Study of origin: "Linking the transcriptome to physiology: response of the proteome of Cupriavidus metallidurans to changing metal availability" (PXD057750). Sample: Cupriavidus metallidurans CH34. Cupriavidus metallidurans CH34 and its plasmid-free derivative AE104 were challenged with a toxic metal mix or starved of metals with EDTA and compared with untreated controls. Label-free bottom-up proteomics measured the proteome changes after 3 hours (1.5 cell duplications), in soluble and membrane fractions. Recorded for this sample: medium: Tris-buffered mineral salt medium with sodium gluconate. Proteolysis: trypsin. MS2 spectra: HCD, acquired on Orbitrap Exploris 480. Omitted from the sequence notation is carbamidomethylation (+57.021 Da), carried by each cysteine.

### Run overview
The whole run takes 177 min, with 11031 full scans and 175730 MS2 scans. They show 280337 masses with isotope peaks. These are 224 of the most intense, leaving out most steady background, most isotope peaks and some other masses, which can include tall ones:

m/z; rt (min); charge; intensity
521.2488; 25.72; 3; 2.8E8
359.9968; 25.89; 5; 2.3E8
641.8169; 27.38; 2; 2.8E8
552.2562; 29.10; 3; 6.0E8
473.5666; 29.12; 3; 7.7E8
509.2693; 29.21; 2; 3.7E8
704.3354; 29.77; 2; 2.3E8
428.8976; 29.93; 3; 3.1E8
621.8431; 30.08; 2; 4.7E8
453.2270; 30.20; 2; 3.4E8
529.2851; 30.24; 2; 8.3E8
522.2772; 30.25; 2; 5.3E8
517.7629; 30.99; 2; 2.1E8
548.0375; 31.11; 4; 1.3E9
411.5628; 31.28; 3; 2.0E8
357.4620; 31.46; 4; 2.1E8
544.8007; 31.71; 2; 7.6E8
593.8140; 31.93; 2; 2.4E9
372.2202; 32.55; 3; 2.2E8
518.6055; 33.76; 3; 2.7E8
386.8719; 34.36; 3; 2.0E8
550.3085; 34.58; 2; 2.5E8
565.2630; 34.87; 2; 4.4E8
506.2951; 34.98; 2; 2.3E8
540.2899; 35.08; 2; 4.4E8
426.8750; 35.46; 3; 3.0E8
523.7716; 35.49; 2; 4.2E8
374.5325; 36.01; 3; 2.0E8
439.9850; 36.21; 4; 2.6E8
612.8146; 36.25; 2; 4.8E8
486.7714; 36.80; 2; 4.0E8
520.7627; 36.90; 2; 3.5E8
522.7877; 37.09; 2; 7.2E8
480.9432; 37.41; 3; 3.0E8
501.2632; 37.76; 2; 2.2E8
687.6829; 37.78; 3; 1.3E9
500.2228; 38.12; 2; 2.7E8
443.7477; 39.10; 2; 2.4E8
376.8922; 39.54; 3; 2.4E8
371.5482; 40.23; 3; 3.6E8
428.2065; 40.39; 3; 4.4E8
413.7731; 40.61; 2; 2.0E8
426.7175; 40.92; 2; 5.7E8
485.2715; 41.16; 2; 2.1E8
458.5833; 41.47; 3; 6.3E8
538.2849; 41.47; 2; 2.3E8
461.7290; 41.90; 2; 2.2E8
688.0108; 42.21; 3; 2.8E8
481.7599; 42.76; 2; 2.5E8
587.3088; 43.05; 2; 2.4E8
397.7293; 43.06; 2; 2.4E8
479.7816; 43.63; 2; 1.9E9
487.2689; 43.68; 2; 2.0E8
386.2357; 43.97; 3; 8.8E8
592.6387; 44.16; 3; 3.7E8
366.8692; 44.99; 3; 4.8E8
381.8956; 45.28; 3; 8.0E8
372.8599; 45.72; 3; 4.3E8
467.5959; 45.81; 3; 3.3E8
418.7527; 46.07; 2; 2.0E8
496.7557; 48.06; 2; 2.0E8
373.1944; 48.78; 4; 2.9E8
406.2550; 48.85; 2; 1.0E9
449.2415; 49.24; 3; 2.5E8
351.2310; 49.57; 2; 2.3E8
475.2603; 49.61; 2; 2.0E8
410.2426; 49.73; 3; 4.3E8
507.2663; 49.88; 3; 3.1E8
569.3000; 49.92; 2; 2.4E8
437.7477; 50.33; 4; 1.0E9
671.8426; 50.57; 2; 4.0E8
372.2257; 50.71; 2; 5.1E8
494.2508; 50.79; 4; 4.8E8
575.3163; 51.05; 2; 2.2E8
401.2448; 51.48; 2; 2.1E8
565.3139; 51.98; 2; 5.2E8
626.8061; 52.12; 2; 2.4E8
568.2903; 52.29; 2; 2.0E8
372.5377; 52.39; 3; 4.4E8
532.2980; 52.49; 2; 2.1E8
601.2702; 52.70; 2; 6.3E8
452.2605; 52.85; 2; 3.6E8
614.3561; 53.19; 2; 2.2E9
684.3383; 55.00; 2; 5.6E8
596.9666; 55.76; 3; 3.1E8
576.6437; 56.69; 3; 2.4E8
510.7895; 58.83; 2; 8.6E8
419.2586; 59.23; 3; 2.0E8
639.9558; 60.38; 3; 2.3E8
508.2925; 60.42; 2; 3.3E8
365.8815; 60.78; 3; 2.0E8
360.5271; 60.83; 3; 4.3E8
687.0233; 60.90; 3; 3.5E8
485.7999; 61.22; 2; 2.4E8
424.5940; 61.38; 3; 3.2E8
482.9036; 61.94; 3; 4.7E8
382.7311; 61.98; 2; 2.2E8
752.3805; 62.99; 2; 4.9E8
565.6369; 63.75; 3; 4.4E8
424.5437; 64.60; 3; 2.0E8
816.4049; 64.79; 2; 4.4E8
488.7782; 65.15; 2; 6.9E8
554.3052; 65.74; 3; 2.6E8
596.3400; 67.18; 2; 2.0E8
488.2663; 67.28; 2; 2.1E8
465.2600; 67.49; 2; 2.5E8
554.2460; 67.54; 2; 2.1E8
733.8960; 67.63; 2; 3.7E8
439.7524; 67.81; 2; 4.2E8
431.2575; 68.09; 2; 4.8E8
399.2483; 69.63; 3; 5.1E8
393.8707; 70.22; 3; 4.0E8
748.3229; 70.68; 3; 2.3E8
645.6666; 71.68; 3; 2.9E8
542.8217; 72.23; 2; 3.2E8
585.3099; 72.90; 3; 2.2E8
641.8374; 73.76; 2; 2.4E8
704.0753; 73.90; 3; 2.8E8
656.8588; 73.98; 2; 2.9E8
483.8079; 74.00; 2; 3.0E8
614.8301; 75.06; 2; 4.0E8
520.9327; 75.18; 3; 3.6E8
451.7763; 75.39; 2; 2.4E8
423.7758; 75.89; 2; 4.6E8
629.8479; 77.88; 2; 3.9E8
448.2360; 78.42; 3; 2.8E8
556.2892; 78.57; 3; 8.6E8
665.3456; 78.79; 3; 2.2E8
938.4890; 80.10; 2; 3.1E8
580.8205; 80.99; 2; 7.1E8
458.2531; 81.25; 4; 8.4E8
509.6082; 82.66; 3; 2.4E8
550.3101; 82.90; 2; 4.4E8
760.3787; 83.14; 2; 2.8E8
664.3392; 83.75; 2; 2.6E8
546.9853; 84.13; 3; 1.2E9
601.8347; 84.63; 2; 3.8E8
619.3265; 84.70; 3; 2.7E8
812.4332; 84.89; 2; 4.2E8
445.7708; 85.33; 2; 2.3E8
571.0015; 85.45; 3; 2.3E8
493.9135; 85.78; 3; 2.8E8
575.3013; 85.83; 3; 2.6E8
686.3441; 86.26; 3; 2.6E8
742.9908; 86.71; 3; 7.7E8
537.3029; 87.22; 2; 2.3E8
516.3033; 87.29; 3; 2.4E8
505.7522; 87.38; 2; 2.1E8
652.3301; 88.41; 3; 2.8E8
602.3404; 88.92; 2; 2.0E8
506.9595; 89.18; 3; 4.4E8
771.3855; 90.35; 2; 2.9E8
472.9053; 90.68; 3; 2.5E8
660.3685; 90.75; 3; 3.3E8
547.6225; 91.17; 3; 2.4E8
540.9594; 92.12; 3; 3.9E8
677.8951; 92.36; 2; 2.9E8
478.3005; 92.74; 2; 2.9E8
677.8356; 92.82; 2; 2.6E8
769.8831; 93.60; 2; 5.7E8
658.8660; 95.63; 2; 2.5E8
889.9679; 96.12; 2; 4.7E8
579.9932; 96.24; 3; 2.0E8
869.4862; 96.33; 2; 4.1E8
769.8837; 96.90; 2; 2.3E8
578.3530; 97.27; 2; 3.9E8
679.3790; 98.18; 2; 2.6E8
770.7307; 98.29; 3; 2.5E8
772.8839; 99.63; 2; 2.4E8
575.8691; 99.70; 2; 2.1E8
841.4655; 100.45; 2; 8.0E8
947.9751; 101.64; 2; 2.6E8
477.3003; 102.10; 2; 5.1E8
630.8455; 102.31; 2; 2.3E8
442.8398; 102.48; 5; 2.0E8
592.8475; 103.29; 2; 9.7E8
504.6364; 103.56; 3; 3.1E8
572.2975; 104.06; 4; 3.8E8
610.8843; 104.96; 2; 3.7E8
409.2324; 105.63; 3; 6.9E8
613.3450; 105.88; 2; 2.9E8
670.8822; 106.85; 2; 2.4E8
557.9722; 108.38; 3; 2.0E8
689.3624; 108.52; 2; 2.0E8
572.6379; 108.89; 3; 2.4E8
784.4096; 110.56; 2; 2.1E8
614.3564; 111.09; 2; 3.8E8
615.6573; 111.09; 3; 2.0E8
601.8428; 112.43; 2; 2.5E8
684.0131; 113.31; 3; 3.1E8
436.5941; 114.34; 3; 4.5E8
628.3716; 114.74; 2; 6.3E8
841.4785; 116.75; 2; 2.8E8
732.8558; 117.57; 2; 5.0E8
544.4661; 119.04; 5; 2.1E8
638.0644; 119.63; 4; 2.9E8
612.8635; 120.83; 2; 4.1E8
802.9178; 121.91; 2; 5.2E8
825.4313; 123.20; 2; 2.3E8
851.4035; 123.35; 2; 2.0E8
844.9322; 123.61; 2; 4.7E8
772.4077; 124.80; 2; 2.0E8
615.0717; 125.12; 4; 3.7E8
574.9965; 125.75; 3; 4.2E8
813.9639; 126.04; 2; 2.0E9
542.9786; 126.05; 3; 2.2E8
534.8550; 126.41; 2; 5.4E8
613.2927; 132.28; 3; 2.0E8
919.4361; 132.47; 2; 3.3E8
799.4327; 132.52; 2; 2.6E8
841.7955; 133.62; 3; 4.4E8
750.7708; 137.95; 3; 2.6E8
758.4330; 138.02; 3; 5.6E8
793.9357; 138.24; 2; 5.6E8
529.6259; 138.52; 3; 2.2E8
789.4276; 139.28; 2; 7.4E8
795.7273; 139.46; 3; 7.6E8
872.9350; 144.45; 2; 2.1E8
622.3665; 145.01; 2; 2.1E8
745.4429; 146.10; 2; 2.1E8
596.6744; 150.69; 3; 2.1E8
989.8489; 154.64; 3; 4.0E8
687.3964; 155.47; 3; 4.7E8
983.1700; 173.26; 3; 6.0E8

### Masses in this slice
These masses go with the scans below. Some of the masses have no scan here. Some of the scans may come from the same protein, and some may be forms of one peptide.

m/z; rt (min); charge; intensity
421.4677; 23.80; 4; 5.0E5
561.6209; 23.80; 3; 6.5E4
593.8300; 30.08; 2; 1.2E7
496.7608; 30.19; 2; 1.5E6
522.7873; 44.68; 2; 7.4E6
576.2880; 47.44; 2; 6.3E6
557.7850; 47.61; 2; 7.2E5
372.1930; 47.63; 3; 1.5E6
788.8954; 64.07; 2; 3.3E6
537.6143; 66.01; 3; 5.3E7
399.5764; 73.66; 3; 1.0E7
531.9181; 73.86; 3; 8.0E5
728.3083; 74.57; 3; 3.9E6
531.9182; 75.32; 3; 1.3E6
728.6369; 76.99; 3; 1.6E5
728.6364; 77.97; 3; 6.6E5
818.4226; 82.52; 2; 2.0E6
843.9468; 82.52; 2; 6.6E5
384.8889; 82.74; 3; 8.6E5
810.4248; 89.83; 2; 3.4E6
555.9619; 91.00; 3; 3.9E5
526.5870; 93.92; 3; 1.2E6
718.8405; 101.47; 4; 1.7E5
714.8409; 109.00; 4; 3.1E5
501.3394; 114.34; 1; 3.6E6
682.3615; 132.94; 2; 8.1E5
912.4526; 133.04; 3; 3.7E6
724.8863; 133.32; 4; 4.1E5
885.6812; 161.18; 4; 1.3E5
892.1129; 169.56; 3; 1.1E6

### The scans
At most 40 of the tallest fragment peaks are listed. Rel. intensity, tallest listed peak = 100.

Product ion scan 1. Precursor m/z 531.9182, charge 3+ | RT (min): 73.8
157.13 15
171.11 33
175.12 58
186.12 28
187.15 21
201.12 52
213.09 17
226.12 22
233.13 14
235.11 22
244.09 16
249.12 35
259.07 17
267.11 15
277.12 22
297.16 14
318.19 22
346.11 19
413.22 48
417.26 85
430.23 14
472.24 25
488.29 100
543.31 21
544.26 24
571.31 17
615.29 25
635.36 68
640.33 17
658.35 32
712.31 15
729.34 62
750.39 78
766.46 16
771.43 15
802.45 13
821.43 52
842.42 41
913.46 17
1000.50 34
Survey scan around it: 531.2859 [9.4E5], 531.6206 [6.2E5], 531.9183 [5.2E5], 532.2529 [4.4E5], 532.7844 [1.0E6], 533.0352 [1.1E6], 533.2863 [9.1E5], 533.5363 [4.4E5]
Possible peptides:
* GLFEM(ox)SALNAMHEK (confidence 0.99)
Protein: D,D-heptose 1,7-bisphosphate phosphatase (gmhB, Q1LR95)
Peak annotations: y_6 = 729.34; y_3 = 413.22; y_7 = 842.42; y_9 = 1000.50; b_2 = 171.11; y_5 = 615.29; y_4 = 544.26; b_3 = 318.19; y_8 = 913.46

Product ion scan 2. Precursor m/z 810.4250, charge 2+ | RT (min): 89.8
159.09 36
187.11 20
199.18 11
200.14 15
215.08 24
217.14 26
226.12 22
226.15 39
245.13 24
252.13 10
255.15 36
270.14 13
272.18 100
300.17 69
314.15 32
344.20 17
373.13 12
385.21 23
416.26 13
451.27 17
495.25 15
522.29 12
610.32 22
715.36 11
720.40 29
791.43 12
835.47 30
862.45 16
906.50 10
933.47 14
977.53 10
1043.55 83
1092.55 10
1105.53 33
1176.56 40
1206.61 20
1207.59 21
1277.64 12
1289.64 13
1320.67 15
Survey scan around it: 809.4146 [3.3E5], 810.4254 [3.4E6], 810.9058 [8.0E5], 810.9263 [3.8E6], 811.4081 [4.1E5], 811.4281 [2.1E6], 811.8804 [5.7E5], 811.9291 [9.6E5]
Possible peptides:
* WLIDDAAPKPQPTAP (confidence 0.99)
Protein: D,D-heptose 1,7-bisphosphate phosphatase (gmhB, Q1LR95)
Peak annotations: a_2 = 272.18; b_2 = 300.17; int PK = 226.15; imm W = 159.09; y_8 = 835.47; y_7-H2O = 720.40; y_4 = 385.21; int PQ = 226.12; y_6 = 610.32; y_12 = 1207.59; y_2 = 187.11; int PKPQ = 451.27; y_5-H2O = 495.25; y_13 = 1320.67; y_3-H2O = 270.14; int DDAA = 373.13; y_10 = 977.53; y_9 = 906.50
Further peaks fit a co-eluting peptide: MTVIAGDAFGAESPVR, 2+, precursor 810.91. Ions: y_8 = 862.45; y_9 = 933.47; y_11 = 1105.53; y_12 = 1176.56; y_13 = 1289.64

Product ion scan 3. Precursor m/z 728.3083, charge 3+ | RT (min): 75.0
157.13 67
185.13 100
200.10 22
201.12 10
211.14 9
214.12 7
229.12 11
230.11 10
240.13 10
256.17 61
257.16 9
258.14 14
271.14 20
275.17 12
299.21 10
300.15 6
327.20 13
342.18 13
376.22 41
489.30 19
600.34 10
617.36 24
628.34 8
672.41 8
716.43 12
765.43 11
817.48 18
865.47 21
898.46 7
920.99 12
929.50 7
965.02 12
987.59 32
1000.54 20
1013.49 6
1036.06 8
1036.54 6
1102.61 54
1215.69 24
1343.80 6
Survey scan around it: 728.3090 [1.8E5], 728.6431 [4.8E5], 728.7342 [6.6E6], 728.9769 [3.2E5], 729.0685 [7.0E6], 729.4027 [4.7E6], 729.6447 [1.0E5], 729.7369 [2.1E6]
Possible peptides:
* VEAIFFCPHTAADNCDCR (confidence 0.60)
Protein: D,D-heptose 1,7-bisphosphate phosphatase (gmhB, Q1LR95), if the peptide is right
Peak annotations: b_2 = 229.12; a_2 = 201.12; b_3 = 300.15

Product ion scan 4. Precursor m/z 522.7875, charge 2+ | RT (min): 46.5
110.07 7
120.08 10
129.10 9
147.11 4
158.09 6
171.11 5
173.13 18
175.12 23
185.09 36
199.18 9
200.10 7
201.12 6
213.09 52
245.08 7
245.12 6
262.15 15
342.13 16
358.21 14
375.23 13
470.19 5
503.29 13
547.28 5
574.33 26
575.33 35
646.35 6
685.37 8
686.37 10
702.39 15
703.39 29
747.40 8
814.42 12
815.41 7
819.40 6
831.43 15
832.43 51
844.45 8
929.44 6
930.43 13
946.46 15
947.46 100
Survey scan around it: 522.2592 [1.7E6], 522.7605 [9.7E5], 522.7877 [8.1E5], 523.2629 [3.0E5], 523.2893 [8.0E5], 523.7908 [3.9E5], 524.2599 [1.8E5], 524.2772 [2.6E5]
Possible peptides:
* TVPTVGDSLR (confidence 0.98)
Protein: D,D-heptose 1,7-bisphosphate phosphatase (gmhB, Q1LR95)
Peak annotations: y_1 = 175.12; a_2 = 173.13; y_3-NH3 = 358.21; y_3 = 375.23; y_7 = 747.40; y_8 = 844.45; y_6 = 646.35; y_1-NH3 = 158.09; b_2 = 201.12; y_5 = 547.28

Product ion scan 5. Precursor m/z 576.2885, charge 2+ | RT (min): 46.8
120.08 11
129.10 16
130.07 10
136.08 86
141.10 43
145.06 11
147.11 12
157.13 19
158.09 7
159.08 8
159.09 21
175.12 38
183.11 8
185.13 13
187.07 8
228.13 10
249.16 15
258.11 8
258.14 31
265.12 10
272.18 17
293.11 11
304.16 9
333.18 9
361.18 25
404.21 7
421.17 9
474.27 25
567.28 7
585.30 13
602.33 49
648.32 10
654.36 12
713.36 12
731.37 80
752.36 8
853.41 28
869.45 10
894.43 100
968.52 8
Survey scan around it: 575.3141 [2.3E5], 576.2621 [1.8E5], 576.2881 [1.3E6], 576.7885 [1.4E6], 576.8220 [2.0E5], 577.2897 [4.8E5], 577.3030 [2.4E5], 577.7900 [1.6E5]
Possible peptides:
* SGLYEQIGER (confidence 0.99)
Protein: D,D-heptose 1,7-bisphosphate phosphatase (gmhB, Q1LR95)
Peak annotations: y_7 = 894.43; imm Y = 136.08; y_6 = 731.37; y_5 = 602.33; y_1 = 175.12; b_3 = 258.14; y_3 = 361.18; y_4 = 474.27; y_5-NH3 = 585.30; y_6-H2O = 713.36; int YE = 293.11; b_2 = 145.06; int YE-CO = 265.12; y_2 = 304.16; int YEQ = 421.17; int GE = 187.07; int EQ = 258.11; int GE-CO = 159.08; prec-H2O 2+ = 567.28; y_1-NH3 = 158.09

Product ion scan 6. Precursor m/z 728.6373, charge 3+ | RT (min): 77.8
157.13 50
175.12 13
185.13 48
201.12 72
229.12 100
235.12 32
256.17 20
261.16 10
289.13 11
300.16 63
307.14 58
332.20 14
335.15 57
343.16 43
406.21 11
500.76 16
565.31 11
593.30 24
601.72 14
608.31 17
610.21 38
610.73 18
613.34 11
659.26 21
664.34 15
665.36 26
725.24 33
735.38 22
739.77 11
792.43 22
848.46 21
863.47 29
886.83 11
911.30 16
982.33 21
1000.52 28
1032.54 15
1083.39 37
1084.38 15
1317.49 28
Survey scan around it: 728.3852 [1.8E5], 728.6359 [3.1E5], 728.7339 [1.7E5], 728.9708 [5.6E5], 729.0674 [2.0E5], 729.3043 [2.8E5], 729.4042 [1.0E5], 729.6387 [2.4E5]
Possible peptides:
* VEAIFFCPHTAADN(deam)CDCR (confidence 0.99)
Protein: D,D-heptose 1,7-bisphosphate phosphatase (gmhB, Q1LR95)
Peak annotations: b_2 = 229.12; a_2 = 201.12; b_3 = 300.16; y_2 = 335.15; int AI-CO = 157.13; int AI = 185.13; y_4 = 610.21; y_9 = 1083.39; int PH = 235.12; y_11 = 1317.49; y_8 = 982.33; y_11 2+ = 659.26; y_10 2+ = 610.73; y_7 = 911.30; int AIF = 332.20; y_10-H2O 2+ = 601.72; y_1 = 175.12; int IF = 261.16

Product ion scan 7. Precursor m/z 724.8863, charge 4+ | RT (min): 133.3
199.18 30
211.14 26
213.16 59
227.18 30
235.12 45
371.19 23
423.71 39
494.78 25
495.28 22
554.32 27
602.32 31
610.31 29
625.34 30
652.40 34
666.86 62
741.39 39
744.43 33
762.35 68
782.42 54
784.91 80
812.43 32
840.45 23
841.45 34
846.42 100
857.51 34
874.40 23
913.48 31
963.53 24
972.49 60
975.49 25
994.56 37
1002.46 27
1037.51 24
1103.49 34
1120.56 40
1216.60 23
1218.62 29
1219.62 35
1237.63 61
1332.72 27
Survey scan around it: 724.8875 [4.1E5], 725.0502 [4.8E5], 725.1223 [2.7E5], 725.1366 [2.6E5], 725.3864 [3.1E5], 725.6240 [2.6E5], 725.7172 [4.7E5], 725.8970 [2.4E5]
Possible peptides:
* KPEVVVCYLATAPHIFVPICEQLGR (confidence 0.90)
Protein: Glucose-6-phosphate 1-dehydrogenase (zwf, Q1LB16)
Peak annotations: y_6 = 762.35; y_8 = 972.49; y_10 iso1 = 1219.62; b_6 = 652.40; b_7 = 812.43; y_5 = 602.32; b_16 2+ = 913.48; y_10 = 1218.62; b_8 = 975.49; int EQL = 371.19
Further peaks fit a co-eluting peptide: VRTDEESGQTIISGMGELHLEILVDR, 4+, precursor 725.12. Ions: y_6 = 744.43; y_7 = 857.51; y_8 = 994.56; b_10 = 1103.49

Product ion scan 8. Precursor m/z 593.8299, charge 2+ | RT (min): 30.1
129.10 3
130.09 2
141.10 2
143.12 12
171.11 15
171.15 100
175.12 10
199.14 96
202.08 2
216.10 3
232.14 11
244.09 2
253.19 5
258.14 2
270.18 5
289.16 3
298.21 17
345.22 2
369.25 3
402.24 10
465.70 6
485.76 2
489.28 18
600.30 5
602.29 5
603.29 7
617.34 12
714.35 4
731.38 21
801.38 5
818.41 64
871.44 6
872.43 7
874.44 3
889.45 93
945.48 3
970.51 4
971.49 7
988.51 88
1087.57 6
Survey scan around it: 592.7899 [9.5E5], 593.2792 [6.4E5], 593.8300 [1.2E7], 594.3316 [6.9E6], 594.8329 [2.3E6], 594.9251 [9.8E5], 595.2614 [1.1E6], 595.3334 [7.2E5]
Possible peptides:
* VVVASNQSGIGR (confidence 0.99)
Protein: D,D-heptose 1,7-bisphosphate phosphatase (gmhB, Q1LR95)
Peak annotations: a_2 = 171.15; b_2 = 199.14; y_9 = 889.45; y_10 = 988.51; y_8 = 818.41; y_7 = 731.38; y_5 = 489.28; b_3 = 298.21; int VA = 171.11; y_6 = 617.34; int VA-CO = 143.12; y_2 = 232.14; y_1 = 175.12; y_4 = 402.24; y_10-NH3 = 971.49; y_11 = 1087.57; y_9-H2O = 871.44; int VVA = 270.18; y_8-NH3 = 801.38; y_6-NH3 = 600.30; y_7-NH3 = 714.35; y_10-H2O = 970.51; int QS = 216.10; b_4 = 369.25; int VAS = 258.14; int SN = 202.08; y_3 = 345.22

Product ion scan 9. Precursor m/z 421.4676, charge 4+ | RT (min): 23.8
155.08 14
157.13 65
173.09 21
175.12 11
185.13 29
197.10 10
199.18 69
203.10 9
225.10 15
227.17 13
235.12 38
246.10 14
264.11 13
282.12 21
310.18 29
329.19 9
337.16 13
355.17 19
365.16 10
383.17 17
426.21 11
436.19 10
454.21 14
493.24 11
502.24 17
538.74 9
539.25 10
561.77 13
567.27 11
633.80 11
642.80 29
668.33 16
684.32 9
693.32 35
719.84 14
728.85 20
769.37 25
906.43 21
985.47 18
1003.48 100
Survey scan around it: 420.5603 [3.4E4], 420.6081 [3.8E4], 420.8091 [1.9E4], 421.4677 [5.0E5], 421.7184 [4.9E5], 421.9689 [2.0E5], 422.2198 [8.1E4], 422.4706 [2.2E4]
Possible peptides:
* ILATGSHPHTTEQYK (confidence 0.99)
Protein: Glucose-6-phosphate 1-dehydrogenase (zwf, Q1LB16)
Peak annotations: y_8 = 1003.48; a_2 = 199.18; int LA-CO = 157.13; int HP = 235.12; y_12 2+ = 693.32; y_2 = 310.18; y_11 2+ = 642.80; int LA = 185.13; y_6 = 769.37; y_7 = 906.43; int GSH = 282.12; int AT = 173.09; y_13 2+ = 728.85; y_8-H2O = 985.47; int TGSH = 383.17; y_8 2+ = 502.24; y_5 = 668.33; int SH = 225.10; int AT-H2O = 155.08; y_13-H2O 2+ = 719.84; y_9-H2O 2+ = 561.77; b_2 = 227.17; int GSH-H2O = 264.11; y_4 = 567.27; y_11-H2O 2+ = 633.80; y_8-H2O 2+ = 493.24; int SH-CO = 197.10; y_12-H2O 2+ = 684.32; int TT = 203.10

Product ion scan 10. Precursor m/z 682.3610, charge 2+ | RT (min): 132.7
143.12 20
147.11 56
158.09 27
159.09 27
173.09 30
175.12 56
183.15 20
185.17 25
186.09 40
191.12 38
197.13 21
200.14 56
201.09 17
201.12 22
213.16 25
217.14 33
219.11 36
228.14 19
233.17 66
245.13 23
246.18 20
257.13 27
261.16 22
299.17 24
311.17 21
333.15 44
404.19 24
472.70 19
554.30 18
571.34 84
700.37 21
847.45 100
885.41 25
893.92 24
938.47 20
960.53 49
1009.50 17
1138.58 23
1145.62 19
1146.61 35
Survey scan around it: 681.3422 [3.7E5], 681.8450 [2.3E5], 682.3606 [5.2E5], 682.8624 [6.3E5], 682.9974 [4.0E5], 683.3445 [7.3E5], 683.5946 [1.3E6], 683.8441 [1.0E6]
Possible peptides:
* FANALFEPLWR (confidence 0.99)
Protein: Glucose-6-phosphate 1-dehydrogenase (zwf, Q1LB16)
Peak annotations: y_6 = 847.45; y_4 = 571.34; int LF-CO = 233.17; y_1 = 175.12; y_7 = 960.53; b_3 = 333.15; int AN = 186.09; a_2 = 191.12; b_2 = 219.11; imm W = 159.09; int ANA = 257.13; y_1-NH3 = 158.09; b_4 = 404.19; int NAL = 299.17; int LF = 261.16; y_5 = 700.37; y_9 = 1145.62; y_4-NH3 = 554.30

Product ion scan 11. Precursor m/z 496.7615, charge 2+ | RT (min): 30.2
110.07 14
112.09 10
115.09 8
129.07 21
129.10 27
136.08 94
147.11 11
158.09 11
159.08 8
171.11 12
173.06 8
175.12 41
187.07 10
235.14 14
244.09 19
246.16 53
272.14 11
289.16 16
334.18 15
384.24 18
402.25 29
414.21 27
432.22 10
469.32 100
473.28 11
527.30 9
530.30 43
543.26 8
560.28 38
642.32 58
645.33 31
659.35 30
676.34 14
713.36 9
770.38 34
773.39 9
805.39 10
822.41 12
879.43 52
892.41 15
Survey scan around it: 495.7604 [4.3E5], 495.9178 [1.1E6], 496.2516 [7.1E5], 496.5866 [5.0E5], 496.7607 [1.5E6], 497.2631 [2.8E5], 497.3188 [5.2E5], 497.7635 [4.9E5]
Possible peptides:
* IGYVQADAR (confidence 0.99)
Protein: Glucose-6-phosphate 1-dehydrogenase (zwf, Q1LB16)
Peak annotations: imm Y = 136.08; y_6-NH3 = 642.32; y_2 = 246.16; y_8 = 879.43; y_1 = 175.12; y_5 = 560.28; y_6 = 659.35; y_4-H2O = 414.21; b_3 = 334.18; b_2 = 171.11; y_7 = 822.41; y_1-NH3 = 158.09; y_4 = 432.22; imm R-NH3 = 112.09; int AD = 187.07; y_7-NH3 = 805.39; y_5-NH3 = 543.26; int AD-CO = 159.08
Further peaks fit a co-eluting peptide: RQEIDAGADGALNR, 3+, precursor 495.92. Ions: y_2 = 289.16; y_3 = 402.25; y_4 = 473.28; b_4 = 527.30; y_5 = 530.30; y_6 = 645.33; b_6 = 713.36; b_7 = 770.38; y_8 = 773.39

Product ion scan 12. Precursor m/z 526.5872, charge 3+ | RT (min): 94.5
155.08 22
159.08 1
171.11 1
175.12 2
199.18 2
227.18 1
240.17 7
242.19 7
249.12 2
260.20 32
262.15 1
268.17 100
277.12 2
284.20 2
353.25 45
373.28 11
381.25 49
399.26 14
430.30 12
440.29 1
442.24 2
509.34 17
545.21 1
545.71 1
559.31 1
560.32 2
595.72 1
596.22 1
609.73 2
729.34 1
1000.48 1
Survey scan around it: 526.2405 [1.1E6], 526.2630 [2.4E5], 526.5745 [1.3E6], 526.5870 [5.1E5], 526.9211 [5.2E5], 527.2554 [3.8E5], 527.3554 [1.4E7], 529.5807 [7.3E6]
Compared with scan 1, this peptide measures about 15.99 Da lighter. Shared peaks include that scan's b_2, y_6 and y_9.
Possible peptides:
* GLFEMSALNAMHEK (confidence 0.60)
Protein: D,D-heptose 1,7-bisphosphate phosphatase (gmhB, Q1LR95), if the peptide is right
Peak annotations: b_2 = 171.11; y_9 = 1000.48; y_6 = 729.34

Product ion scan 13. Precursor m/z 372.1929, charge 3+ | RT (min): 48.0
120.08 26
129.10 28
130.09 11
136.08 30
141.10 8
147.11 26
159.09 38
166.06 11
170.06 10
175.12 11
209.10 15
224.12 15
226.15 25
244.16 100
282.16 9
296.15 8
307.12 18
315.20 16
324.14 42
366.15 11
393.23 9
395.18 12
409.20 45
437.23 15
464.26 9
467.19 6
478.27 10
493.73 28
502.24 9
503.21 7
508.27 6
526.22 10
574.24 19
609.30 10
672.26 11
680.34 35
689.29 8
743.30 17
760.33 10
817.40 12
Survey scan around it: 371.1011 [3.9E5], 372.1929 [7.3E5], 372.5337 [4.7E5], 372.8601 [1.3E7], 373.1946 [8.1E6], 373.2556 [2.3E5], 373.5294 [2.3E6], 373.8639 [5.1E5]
Possible peptides:
* VHDDLAAFAR (confidence 0.90)
Protein: D,D-heptose 1,7-bisphosphate phosphatase (gmhB, Q1LR95)
Peak annotations: imm F = 120.08; y_4-NH3 2+ = 224.12; y_1 = 175.12; y_3 = 393.23; y_4 = 464.26; b_4 = 467.19
Further peaks fit a co-eluting peptide: IWHAMYAPK, 3+, precursor 372.86. Ions: y_1 = 147.11; y_2 = 244.16; y_3 = 315.20; b_3 = 437.23; y_4 = 478.27; b_4 = 508.27; y_5 = 609.30; y_6 = 680.34; y_7 = 817.40

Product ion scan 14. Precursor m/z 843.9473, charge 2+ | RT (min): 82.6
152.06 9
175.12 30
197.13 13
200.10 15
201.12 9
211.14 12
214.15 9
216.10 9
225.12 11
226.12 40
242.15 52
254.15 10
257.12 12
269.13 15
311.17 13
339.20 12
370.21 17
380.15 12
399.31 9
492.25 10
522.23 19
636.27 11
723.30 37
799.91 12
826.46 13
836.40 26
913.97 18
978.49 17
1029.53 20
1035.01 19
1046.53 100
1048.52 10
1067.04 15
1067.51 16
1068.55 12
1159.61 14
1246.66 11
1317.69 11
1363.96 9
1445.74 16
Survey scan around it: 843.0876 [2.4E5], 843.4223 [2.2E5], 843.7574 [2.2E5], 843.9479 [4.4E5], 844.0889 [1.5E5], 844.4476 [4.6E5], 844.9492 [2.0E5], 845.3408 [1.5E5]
Possible peptides:
* LQQASLPLLSNTNCK (confidence 0.99)
Protein: Chymotrypsinogen A (P00766, Bos taurus), a common contaminant
Peak annotations: y_9 = 1046.53; b_2 = 242.15; y_6 = 723.30; y_7 = 836.40; y_4 = 522.23; b_3 = 370.21; y_13 = 1445.74; int QA = 200.10; y_10 = 1159.61; int QQ = 257.12; int LP = 211.14; y_5 = 636.27; y_11 = 1246.66; b_2-NH3 = 225.12; y_12 = 1317.69; a_2 = 214.15; int SL = 201.12

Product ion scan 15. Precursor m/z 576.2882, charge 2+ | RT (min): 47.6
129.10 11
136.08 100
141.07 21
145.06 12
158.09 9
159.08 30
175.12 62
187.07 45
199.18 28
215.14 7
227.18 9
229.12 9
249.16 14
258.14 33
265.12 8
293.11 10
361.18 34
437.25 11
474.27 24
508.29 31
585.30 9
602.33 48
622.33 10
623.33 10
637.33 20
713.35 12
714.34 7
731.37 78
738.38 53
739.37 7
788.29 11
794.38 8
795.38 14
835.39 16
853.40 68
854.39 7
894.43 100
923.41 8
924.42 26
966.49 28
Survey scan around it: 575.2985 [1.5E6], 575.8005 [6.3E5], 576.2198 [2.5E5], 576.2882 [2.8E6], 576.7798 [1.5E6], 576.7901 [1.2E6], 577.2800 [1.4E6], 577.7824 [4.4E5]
Same precursor as scan 5. The peaks in common include that scan's b_2, b_3, y_1, y_3, y_4, y_5, y_6 and y_7.
Possible peptides:
* SGLYEQIGER (confidence 0.99)
Protein: D,D-heptose 1,7-bisphosphate phosphatase (gmhB, Q1LR95)
Peak annotations: imm Y = 136.08; y_7 = 894.43; y_6 = 731.37; y_1 = 175.12; y_5 = 602.33; int GE = 187.07; y_3 = 361.18; b_3 = 258.14; int GE-CO = 159.08; y_4 = 474.27; y_6-H2O = 713.35; b_2 = 145.06; int YE = 293.11; y_1-NH3 = 158.09; y_5-NH3 = 585.30; int YE-CO = 265.12; y_6-NH3 = 714.34

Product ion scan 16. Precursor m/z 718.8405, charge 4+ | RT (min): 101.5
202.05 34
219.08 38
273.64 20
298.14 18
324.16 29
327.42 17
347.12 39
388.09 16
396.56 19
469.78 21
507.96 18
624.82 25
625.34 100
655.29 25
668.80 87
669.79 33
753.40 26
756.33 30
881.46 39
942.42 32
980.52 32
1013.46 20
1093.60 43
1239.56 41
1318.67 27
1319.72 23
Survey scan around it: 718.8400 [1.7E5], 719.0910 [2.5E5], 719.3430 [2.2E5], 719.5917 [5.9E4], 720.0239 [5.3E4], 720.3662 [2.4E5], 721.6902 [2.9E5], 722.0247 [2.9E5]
Possible peptides:
* AM(ox)LEESVRPGLEHAPPEAWTSFMDR (confidence 0.90)
Protein: Glucose-6-phosphate 1-dehydrogenase (zwf, Q1LB16)
Peak annotations: y_11 2+ = 668.80; y_10 = 1239.56; b_2 = 219.08; y_7 = 942.42; y_6 = 756.33; int PPE = 324.16; y_5 = 655.29; y_8 = 1013.46; int PEA = 298.14

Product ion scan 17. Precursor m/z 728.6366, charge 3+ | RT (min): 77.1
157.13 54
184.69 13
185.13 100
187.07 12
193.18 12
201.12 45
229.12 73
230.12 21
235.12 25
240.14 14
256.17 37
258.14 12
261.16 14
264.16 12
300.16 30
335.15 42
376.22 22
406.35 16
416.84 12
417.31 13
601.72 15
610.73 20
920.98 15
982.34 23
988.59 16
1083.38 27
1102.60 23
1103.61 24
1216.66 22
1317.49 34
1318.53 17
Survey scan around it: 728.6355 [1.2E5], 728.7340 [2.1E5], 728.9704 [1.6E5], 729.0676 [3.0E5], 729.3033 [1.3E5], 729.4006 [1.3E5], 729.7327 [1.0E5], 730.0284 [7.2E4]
The same precursor as scan 6. Recurring here: scan 6's b_2, b_3, y_2, y_8, y_9, y_10 2+ and y_11.
Possible peptides:
* VEAIFFCPHTAADN(deam)CDCR (confidence 0.80)
Protein: D,D-heptose 1,7-bisphosphate phosphatase (gmhB, Q1LR95), if the peptide is right
Peak annotations: b_2 = 229.12; a_2 = 201.12; y_2 = 335.15; y_11 = 1317.49; b_3 = 300.16; y_9 = 1083.38; y_8 = 982.34; y_10 2+ = 610.73; y_10-H2O 2+ = 601.72

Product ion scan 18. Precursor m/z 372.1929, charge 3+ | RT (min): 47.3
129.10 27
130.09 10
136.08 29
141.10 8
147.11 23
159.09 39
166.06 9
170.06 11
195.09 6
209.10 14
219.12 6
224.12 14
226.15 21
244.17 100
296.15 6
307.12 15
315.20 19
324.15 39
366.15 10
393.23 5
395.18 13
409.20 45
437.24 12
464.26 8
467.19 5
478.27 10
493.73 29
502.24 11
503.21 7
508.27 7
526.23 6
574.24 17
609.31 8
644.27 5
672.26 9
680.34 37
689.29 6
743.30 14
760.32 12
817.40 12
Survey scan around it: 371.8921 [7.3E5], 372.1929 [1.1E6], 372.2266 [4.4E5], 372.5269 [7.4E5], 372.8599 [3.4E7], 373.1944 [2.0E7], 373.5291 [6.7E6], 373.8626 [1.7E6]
Same precursor as scan 13. Recurring here: that scan's b_4, y_3 and y_4.
Possible peptides:
* VHDDLAAFAR (confidence 0.90)
Protein: D,D-heptose 1,7-bisphosphate phosphatase (gmhB, Q1LR95)
Peak annotations: y_4-NH3 2+ = 224.12; y_4 = 464.26; b_4 = 467.19; y_3 = 393.23
Further peaks fit a co-eluting peptide: IWHAMYAPK, 3+, precursor 372.86. Ions: y_1 = 147.11; y_2 = 244.17; y_3 = 315.20; y_4 = 478.27; y_5 = 609.31; y_6 = 680.34; y_7 = 817.40

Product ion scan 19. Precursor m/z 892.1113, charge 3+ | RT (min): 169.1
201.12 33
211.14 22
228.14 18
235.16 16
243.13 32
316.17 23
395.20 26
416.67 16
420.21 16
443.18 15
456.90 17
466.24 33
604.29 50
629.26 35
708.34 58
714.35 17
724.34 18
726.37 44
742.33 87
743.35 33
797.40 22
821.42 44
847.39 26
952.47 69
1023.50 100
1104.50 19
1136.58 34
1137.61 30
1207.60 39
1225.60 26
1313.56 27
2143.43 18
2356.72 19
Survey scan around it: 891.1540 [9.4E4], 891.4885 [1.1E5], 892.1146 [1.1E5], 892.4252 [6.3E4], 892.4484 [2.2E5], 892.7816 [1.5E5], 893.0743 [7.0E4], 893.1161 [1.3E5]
Possible peptides:
* TPDEWIPIEGSLEAIAMLNQAGYR (confidence 0.99)
Protein: D,D-heptose 1,7-bisphosphate phosphatase (gmhB, Q1LR95)
Peak annotations: y_9 = 1023.50; b_6 = 742.33; b_8 = 952.47; y_6 = 708.34; y_7 = 821.42; y_11 = 1207.60; b_5 = 629.26; y_10 = 1136.58; int SL = 201.12; y_4 = 466.24; int IE = 243.13; y_3 = 395.20; b_11 = 1225.60; int IAM = 316.17; int IP = 211.14; y_15 2+ = 797.40; b_6-H2O = 724.34; int LN = 228.14; b_4 = 443.18

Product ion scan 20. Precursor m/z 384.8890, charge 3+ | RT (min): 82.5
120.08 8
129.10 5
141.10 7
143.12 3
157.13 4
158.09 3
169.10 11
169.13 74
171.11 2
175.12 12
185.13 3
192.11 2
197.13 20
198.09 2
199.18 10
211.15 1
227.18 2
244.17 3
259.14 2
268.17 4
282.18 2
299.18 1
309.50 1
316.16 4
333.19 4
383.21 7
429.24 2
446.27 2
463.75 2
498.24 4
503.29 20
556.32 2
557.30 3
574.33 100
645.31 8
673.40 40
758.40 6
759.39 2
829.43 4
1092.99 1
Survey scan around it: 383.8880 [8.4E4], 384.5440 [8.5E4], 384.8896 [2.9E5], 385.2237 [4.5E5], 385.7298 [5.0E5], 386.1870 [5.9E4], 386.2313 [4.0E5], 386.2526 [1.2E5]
Possible peptides:
* LLPALFDAHR (confidence 0.99)
Protein: Glucose-6-phosphate 1-dehydrogenase (zwf, Q1LB16)
Peak annotations: y_1 = 175.12; a_2 = 199.18; y_5 = 645.31; imm F = 120.08; y_3 = 383.21; y_6 = 758.40; y_7 = 829.43; y_4 = 498.24; y_1-NH3 = 158.09; y_3 2+ = 192.11; b_2 = 227.18; y_8 2+ = 463.75; y_8 3+ = 309.50

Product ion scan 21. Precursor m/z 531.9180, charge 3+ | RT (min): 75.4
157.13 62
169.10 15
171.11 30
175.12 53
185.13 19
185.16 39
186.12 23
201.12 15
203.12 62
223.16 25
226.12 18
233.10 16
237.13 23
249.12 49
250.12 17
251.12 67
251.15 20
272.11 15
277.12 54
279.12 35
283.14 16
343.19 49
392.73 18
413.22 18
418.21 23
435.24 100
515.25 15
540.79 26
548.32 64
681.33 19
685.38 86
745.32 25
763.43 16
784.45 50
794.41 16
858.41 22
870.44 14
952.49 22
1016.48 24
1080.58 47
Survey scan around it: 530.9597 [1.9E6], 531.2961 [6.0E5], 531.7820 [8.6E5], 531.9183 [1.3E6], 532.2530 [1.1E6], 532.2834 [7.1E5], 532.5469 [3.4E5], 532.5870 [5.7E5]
Possible peptides:
* GLFEMSALNAM(ox)HEK (confidence 0.90)
Protein: D,D-heptose 1,7-bisphosphate phosphatase (gmhB, Q1LR95)
Peak annotations: b_2 = 171.11; y_6 = 745.32; y_9 = 1016.48; y_7 = 858.41; y_6-CH4SO = 681.33; y_3 = 413.22; y_7-CH4SO = 794.41

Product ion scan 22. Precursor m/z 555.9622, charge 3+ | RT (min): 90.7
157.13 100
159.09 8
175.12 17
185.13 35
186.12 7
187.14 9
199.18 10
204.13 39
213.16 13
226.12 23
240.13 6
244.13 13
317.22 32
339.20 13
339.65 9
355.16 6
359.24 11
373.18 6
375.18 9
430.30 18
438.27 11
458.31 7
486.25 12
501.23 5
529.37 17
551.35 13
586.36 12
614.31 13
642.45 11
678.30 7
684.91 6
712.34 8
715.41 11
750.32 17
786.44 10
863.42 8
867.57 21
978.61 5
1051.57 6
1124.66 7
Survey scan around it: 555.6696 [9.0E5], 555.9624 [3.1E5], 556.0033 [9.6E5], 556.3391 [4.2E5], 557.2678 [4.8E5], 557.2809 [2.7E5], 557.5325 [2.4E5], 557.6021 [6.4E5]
Possible peptides:
* QPAHFDALAEQVLAR (confidence 0.99)
Protein: Glucose-6-phosphate 1-dehydrogenase (zwf, Q1LB16)
Peak annotations: b_2 = 226.12; b_7-NH3 = 750.32; y_1 = 175.12; y_5 = 586.36; y_6 = 715.41; y_3 = 359.24; y_7 = 786.44; b_6-H2O 2+ = 339.65; b_7-H2O 2+ = 375.18; b_8-NH3 = 863.42; y_4 = 458.31; b_6-H2O = 678.30
Further peaks fit a co-eluting peptide: ALIDKEQPQLVILGK, 3+, precursor 555.67. Ions: b_2 = 185.13; y_2 = 204.13; y_3 = 317.22; y_4 = 430.30; y_5 = 529.37; y_6 = 642.45; y_10 = 1124.66

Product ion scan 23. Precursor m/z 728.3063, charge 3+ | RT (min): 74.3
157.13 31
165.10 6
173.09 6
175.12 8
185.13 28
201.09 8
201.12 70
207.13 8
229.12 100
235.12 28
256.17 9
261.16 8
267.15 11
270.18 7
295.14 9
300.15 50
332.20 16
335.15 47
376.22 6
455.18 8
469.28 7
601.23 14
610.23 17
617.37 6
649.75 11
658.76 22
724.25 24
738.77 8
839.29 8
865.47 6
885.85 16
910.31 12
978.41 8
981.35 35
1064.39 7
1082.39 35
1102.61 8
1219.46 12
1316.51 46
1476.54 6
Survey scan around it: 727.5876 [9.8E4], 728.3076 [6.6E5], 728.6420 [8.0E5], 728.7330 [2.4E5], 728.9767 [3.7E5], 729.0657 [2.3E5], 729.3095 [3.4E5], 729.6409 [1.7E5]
Relative to scan 6, this peptide measures about 0.99 Da lighter. The peaks in common include that scan's b_2, b_3, y_1 and y_2. Moved by the same mass, divided by the ion's charge: that scan's y_7 to 910.31, y_8 to 981.35, y_9 to 1082.39, y_10 2+ to 610.23, y_11 to 1316.51.
Possible peptides:
* VEAIFFCPHTAADNCDCR (confidence 0.99)
Protein: D,D-heptose 1,7-bisphosphate phosphatase (gmhB, Q1LR95)
Peak annotations: b_2 = 229.12; a_2 = 201.12; b_3 = 300.15; y_2 = 335.15; y_11 = 1316.51; y_8 = 981.35; y_9 = 1082.39; int AI-CO = 157.13; int AI = 185.13; int PH = 235.12; y_5 = 724.25; y_11 2+ = 658.76; y_10 2+ = 610.23; y_14 2+ = 885.85; int AIF = 332.20; y_10-H2O 2+ = 601.23; y_10 = 1219.46; y_7 = 910.31; int FF-CO = 267.15; y_11-H2O 2+ = 649.75; int FF = 295.14; int FFC = 455.18; int EA = 201.09; y_1 = 175.12; y_12 2+ = 738.77; int IF = 261.16; int PH-CO = 207.13; y_9-H2O = 1064.39; y_12 = 1476.54; int TA = 173.09

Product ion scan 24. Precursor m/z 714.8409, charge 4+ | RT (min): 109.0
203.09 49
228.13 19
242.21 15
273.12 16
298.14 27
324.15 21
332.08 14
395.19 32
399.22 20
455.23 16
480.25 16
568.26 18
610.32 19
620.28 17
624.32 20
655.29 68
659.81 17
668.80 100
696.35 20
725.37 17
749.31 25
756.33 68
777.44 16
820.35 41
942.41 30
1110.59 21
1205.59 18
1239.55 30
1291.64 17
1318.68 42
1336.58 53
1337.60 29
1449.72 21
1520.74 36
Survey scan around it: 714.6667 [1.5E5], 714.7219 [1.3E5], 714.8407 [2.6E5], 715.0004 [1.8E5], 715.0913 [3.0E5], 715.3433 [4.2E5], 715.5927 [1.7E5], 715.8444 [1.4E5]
Against scan 16, this peptide measures about 16.00 Da lighter. Recurring here: that scan's y_5, y_6, y_7, y_10 and y_11 2+. Moved by the same mass: that scan's b_2 to 203.09.
Possible peptides:
* AMLEESVRPGLEHAPPEAWTSFMDR (confidence 0.90)
Protein: Glucose-6-phosphate 1-dehydrogenase (zwf, Q1LB16)
Peak annotations: y_11 2+ = 668.80; y_6 = 756.33; y_5 = 655.29; y_11 = 1336.58; b_2 = 203.09; b_14 = 1520.74; int APPE = 395.19; y_10 = 1239.55; y_7 = 942.41; int PEA = 298.14; b_13 = 1449.72; y_4 = 568.26; b_13 2+ = 725.37; y_10 2+ = 620.28; y_2-NH3 = 273.12

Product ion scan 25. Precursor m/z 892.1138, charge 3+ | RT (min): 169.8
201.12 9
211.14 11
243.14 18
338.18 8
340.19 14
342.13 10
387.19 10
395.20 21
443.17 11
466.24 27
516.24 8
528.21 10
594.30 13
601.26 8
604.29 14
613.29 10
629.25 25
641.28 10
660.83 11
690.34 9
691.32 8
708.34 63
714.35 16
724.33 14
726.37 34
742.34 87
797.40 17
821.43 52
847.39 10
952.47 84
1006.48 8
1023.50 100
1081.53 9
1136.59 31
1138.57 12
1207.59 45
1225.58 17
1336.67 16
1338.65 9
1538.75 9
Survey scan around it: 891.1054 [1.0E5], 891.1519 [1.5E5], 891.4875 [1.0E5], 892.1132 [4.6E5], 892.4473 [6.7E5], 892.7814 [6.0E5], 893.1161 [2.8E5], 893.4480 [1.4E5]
Same precursor as scan 19. The peaks in common include that scan's b_11, y_3, y_4, y_6, y_7, y_9, y_10 and y_15 2+.
Possible peptides:
* TPDEWIPIEGSLEAIAMLNQAGYR (confidence 0.99)
Protein: D,D-heptose 1,7-bisphosphate phosphatase (gmhB, Q1LR95)
Peak annotations: y_9 = 1023.50; b_6 = 742.34; b_8 = 952.47; y_6 = 708.34; y_7 = 821.43; y_10 = 1136.59; y_4 = 466.24; b_5 = 629.25; y_3 = 395.20; int IE = 243.14; y_15 2+ = 797.40; b_11 = 1225.58; y_12 = 1336.67; a_6 = 714.35; b_6-H2O = 724.33; int PIE = 340.19; y_5 = 594.30; b_4 = 443.17; int IP = 211.14; int PDE = 342.13; int PDEW = 528.21; b_9 = 1081.53; int SL = 201.12; b_14 = 1538.75; b_12 = 1338.65; y_9-NH3 = 1006.48; y_2 = 338.18; a_5 = 601.26; y_6-NH3 = 691.32

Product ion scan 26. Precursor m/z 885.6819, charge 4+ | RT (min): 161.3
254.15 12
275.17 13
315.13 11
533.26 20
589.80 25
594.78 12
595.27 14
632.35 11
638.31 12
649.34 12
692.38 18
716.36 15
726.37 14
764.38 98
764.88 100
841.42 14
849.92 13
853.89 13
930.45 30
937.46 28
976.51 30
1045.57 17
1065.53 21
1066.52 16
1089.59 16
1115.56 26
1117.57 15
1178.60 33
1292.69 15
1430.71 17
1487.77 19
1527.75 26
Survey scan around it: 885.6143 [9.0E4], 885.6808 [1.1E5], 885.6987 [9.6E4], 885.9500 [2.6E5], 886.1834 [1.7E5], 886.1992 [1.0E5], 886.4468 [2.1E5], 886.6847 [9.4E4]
Possible peptides:
* DMVQNHLVQLLCMVAMEPPASLSEDAIRDEK (confidence 0.60)
Protein: Glucose-6-phosphate 1-dehydrogenase (zwf, Q1LB16), if the peptide is right
Peak annotations: y_14 2+ iso1 = 764.88; y_14 2+ = 764.38; b_10 = 1178.60; b_8 = 937.46; y_14 = 1527.75; b_10 2+ = 589.80; b_9 = 1065.53; b_9 2+ = 533.26; y_13 = 1430.71; b_14 2+ = 841.42; b_12 2+ = 726.37

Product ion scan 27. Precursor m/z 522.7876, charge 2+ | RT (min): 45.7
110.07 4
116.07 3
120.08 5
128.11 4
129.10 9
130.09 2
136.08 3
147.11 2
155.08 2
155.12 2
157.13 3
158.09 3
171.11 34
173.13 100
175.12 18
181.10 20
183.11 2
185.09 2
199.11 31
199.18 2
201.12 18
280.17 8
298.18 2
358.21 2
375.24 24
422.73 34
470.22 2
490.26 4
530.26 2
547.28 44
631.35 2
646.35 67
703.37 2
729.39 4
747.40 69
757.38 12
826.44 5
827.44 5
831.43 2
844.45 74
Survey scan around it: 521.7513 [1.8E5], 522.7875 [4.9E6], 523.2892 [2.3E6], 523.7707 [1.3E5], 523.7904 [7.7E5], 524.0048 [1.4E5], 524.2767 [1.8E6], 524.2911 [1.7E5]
Same precursor as scan 4. Shared peaks include scan 4's b_2, y_1, y_3, y_5, y_6, y_7 and y_8.
Possible peptides:
* TVPTVGDSLR (confidence 0.99)
Protein: D,D-heptose 1,7-bisphosphate phosphatase (gmhB, Q1LR95)
Peak annotations: a_2 = 173.13; y_8 = 844.45; y_7 = 747.40; y_6 = 646.35; y_5 = 547.28; y_8 2+ = 422.73; int PT-CO = 171.11; int PT = 199.11; y_3 = 375.24; int PT-H2O = 181.10; b_2 = 201.12; y_1 = 175.12; b_3-H2O = 280.17; y_8-H2O iso1 = 827.44; y_8-H2O = 826.44; y_4 = 490.26; y_7-H2O = 729.39; y_1-NH3 = 158.09; y_3-NH3 = 358.21; int PTVGD = 470.22; b_3 = 298.18; y_5-NH3 = 530.26; b_2-H2O = 183.11

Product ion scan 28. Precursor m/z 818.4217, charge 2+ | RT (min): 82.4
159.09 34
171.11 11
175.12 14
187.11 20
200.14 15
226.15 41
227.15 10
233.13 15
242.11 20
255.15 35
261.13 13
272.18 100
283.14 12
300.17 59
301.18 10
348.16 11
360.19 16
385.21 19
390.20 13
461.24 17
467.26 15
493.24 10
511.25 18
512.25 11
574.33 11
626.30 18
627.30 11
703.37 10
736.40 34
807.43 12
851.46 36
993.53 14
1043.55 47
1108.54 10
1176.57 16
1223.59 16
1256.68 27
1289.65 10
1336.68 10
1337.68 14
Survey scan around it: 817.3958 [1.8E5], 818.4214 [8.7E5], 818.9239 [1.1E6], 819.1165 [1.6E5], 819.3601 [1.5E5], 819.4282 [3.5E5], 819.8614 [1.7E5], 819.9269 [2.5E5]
Compared with scan 2, this peptide measures about 15.99 Da heavier. Recurring here: that scan's b_2, y_2 and y_4. Shifted by that mass: scan 2's y_6 to 626.30, y_8 to 851.46, y_10 to 993.53, y_12 to 1223.59, y_13 to 1336.68.
Possible peptides:
* WLIDDAAPKP(ox)QPTAP (confidence 0.65)
* WLIDDAAP(ox)KPQPTAP (confidence 0.05)
The fragments leave the site open.
Protein: D,D-heptose 1,7-bisphosphate phosphatase (gmhB, Q1LR95), if the peptide is right
Peak annotations for the first candidate: a_2 = 272.18; b_2 = 300.17; int PK = 226.15; y_8 = 851.46; y_7-H2O = 736.40; imm W = 159.09; int P(ox)Q = 242.11; y_2 = 187.11; y_4 = 385.21; y_6 = 626.30; int P(ox)QPTA = 511.25; y_12 = 1223.59; int PKP(ox)Q = 467.26; y_13 iso1 = 1337.68; y_10 = 993.53; y_13 = 1336.68

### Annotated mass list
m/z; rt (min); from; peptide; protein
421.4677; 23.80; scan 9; ILATGSHPHTTEQYK; zwf
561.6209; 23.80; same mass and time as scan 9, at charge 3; ILATGSHPHTTEQYK; zwf
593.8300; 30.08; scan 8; VVVASNQSGIGR; gmhB
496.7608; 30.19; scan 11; IGYVQADAR; zwf
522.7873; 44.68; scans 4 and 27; TVPTVGDSLR; gmhB
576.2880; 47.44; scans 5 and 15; SGLYEQIGER; gmhB
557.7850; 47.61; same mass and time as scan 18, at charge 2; VHDDLAAFAR; gmhB
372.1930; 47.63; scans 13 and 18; VHDDLAAFAR; gmhB
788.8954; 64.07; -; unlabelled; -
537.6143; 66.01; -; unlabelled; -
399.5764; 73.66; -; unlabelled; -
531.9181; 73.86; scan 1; GLFEM(ox)SALNAMHEK; gmhB
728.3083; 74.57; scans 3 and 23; VEAIFFCPHTAADNCDCR; gmhB
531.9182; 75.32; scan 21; GLFEMSALNAM(ox)HEK; gmhB
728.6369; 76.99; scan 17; VEAIFFCPHTAADN(deam)CDCR (uncertain); gmhB, if the peptide is right
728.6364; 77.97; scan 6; VEAIFFCPHTAADN(deam)CDCR; gmhB
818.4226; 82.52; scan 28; WLIDDAAPKP(ox)QPTAP (uncertain); gmhB, if the peptide is right
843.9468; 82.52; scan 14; LQQASLPLLSNTNCK; Chymotrypsinogen A (P00766) of Bos taurus, a contaminant
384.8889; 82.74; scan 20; LLPALFDAHR; zwf
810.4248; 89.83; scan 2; WLIDDAAPKPQPTAP; gmhB
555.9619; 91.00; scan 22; QPAHFDALAEQVLAR; zwf
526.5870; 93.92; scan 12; GLFEMSALNAMHEK (uncertain); gmhB, if the peptide is right
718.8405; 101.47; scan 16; AM(ox)LEESVRPGLEHAPPEAWTSFMDR; zwf
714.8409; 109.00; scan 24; AMLEESVRPGLEHAPPEAWTSFMDR; zwf
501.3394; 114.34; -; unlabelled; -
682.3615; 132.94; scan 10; FANALFEPLWR; zwf
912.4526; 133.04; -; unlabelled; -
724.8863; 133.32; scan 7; KPEVVVCYLATAPHIFVPICEQLGR; zwf
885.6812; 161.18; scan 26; DMVQNHLVQLLCMVAMEPPASLSEDAIRDEK (uncertain); zwf, if the peptide is right
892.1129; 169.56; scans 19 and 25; TPDEWIPIEGSLEAIAMLNQAGYR; gmhB

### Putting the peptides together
- Scans 1, 2, 4, 5, 6, 8, 13, 15, 18, 19, 21, 23, 25 and 27: 8 peptides of D,D-heptose 1,7-bisphosphate phosphatase (gmhB, Q1LR95). These scans cover residues 27-76, 88-105, 109-118, 125-134 and 169-193 of its 193 residues. Scans 3, 12, 17 and 28 may belong here too.
- Scans 7, 9, 10, 11, 16, 20, 22 and 24: 7 peptides of Glucose-6-phosphate 1-dehydrogenase (zwf, Q1LB16). These scans cover residues 34-43, 53-141 and 200-210 of its 496 residues. Scan 26 may belong here too.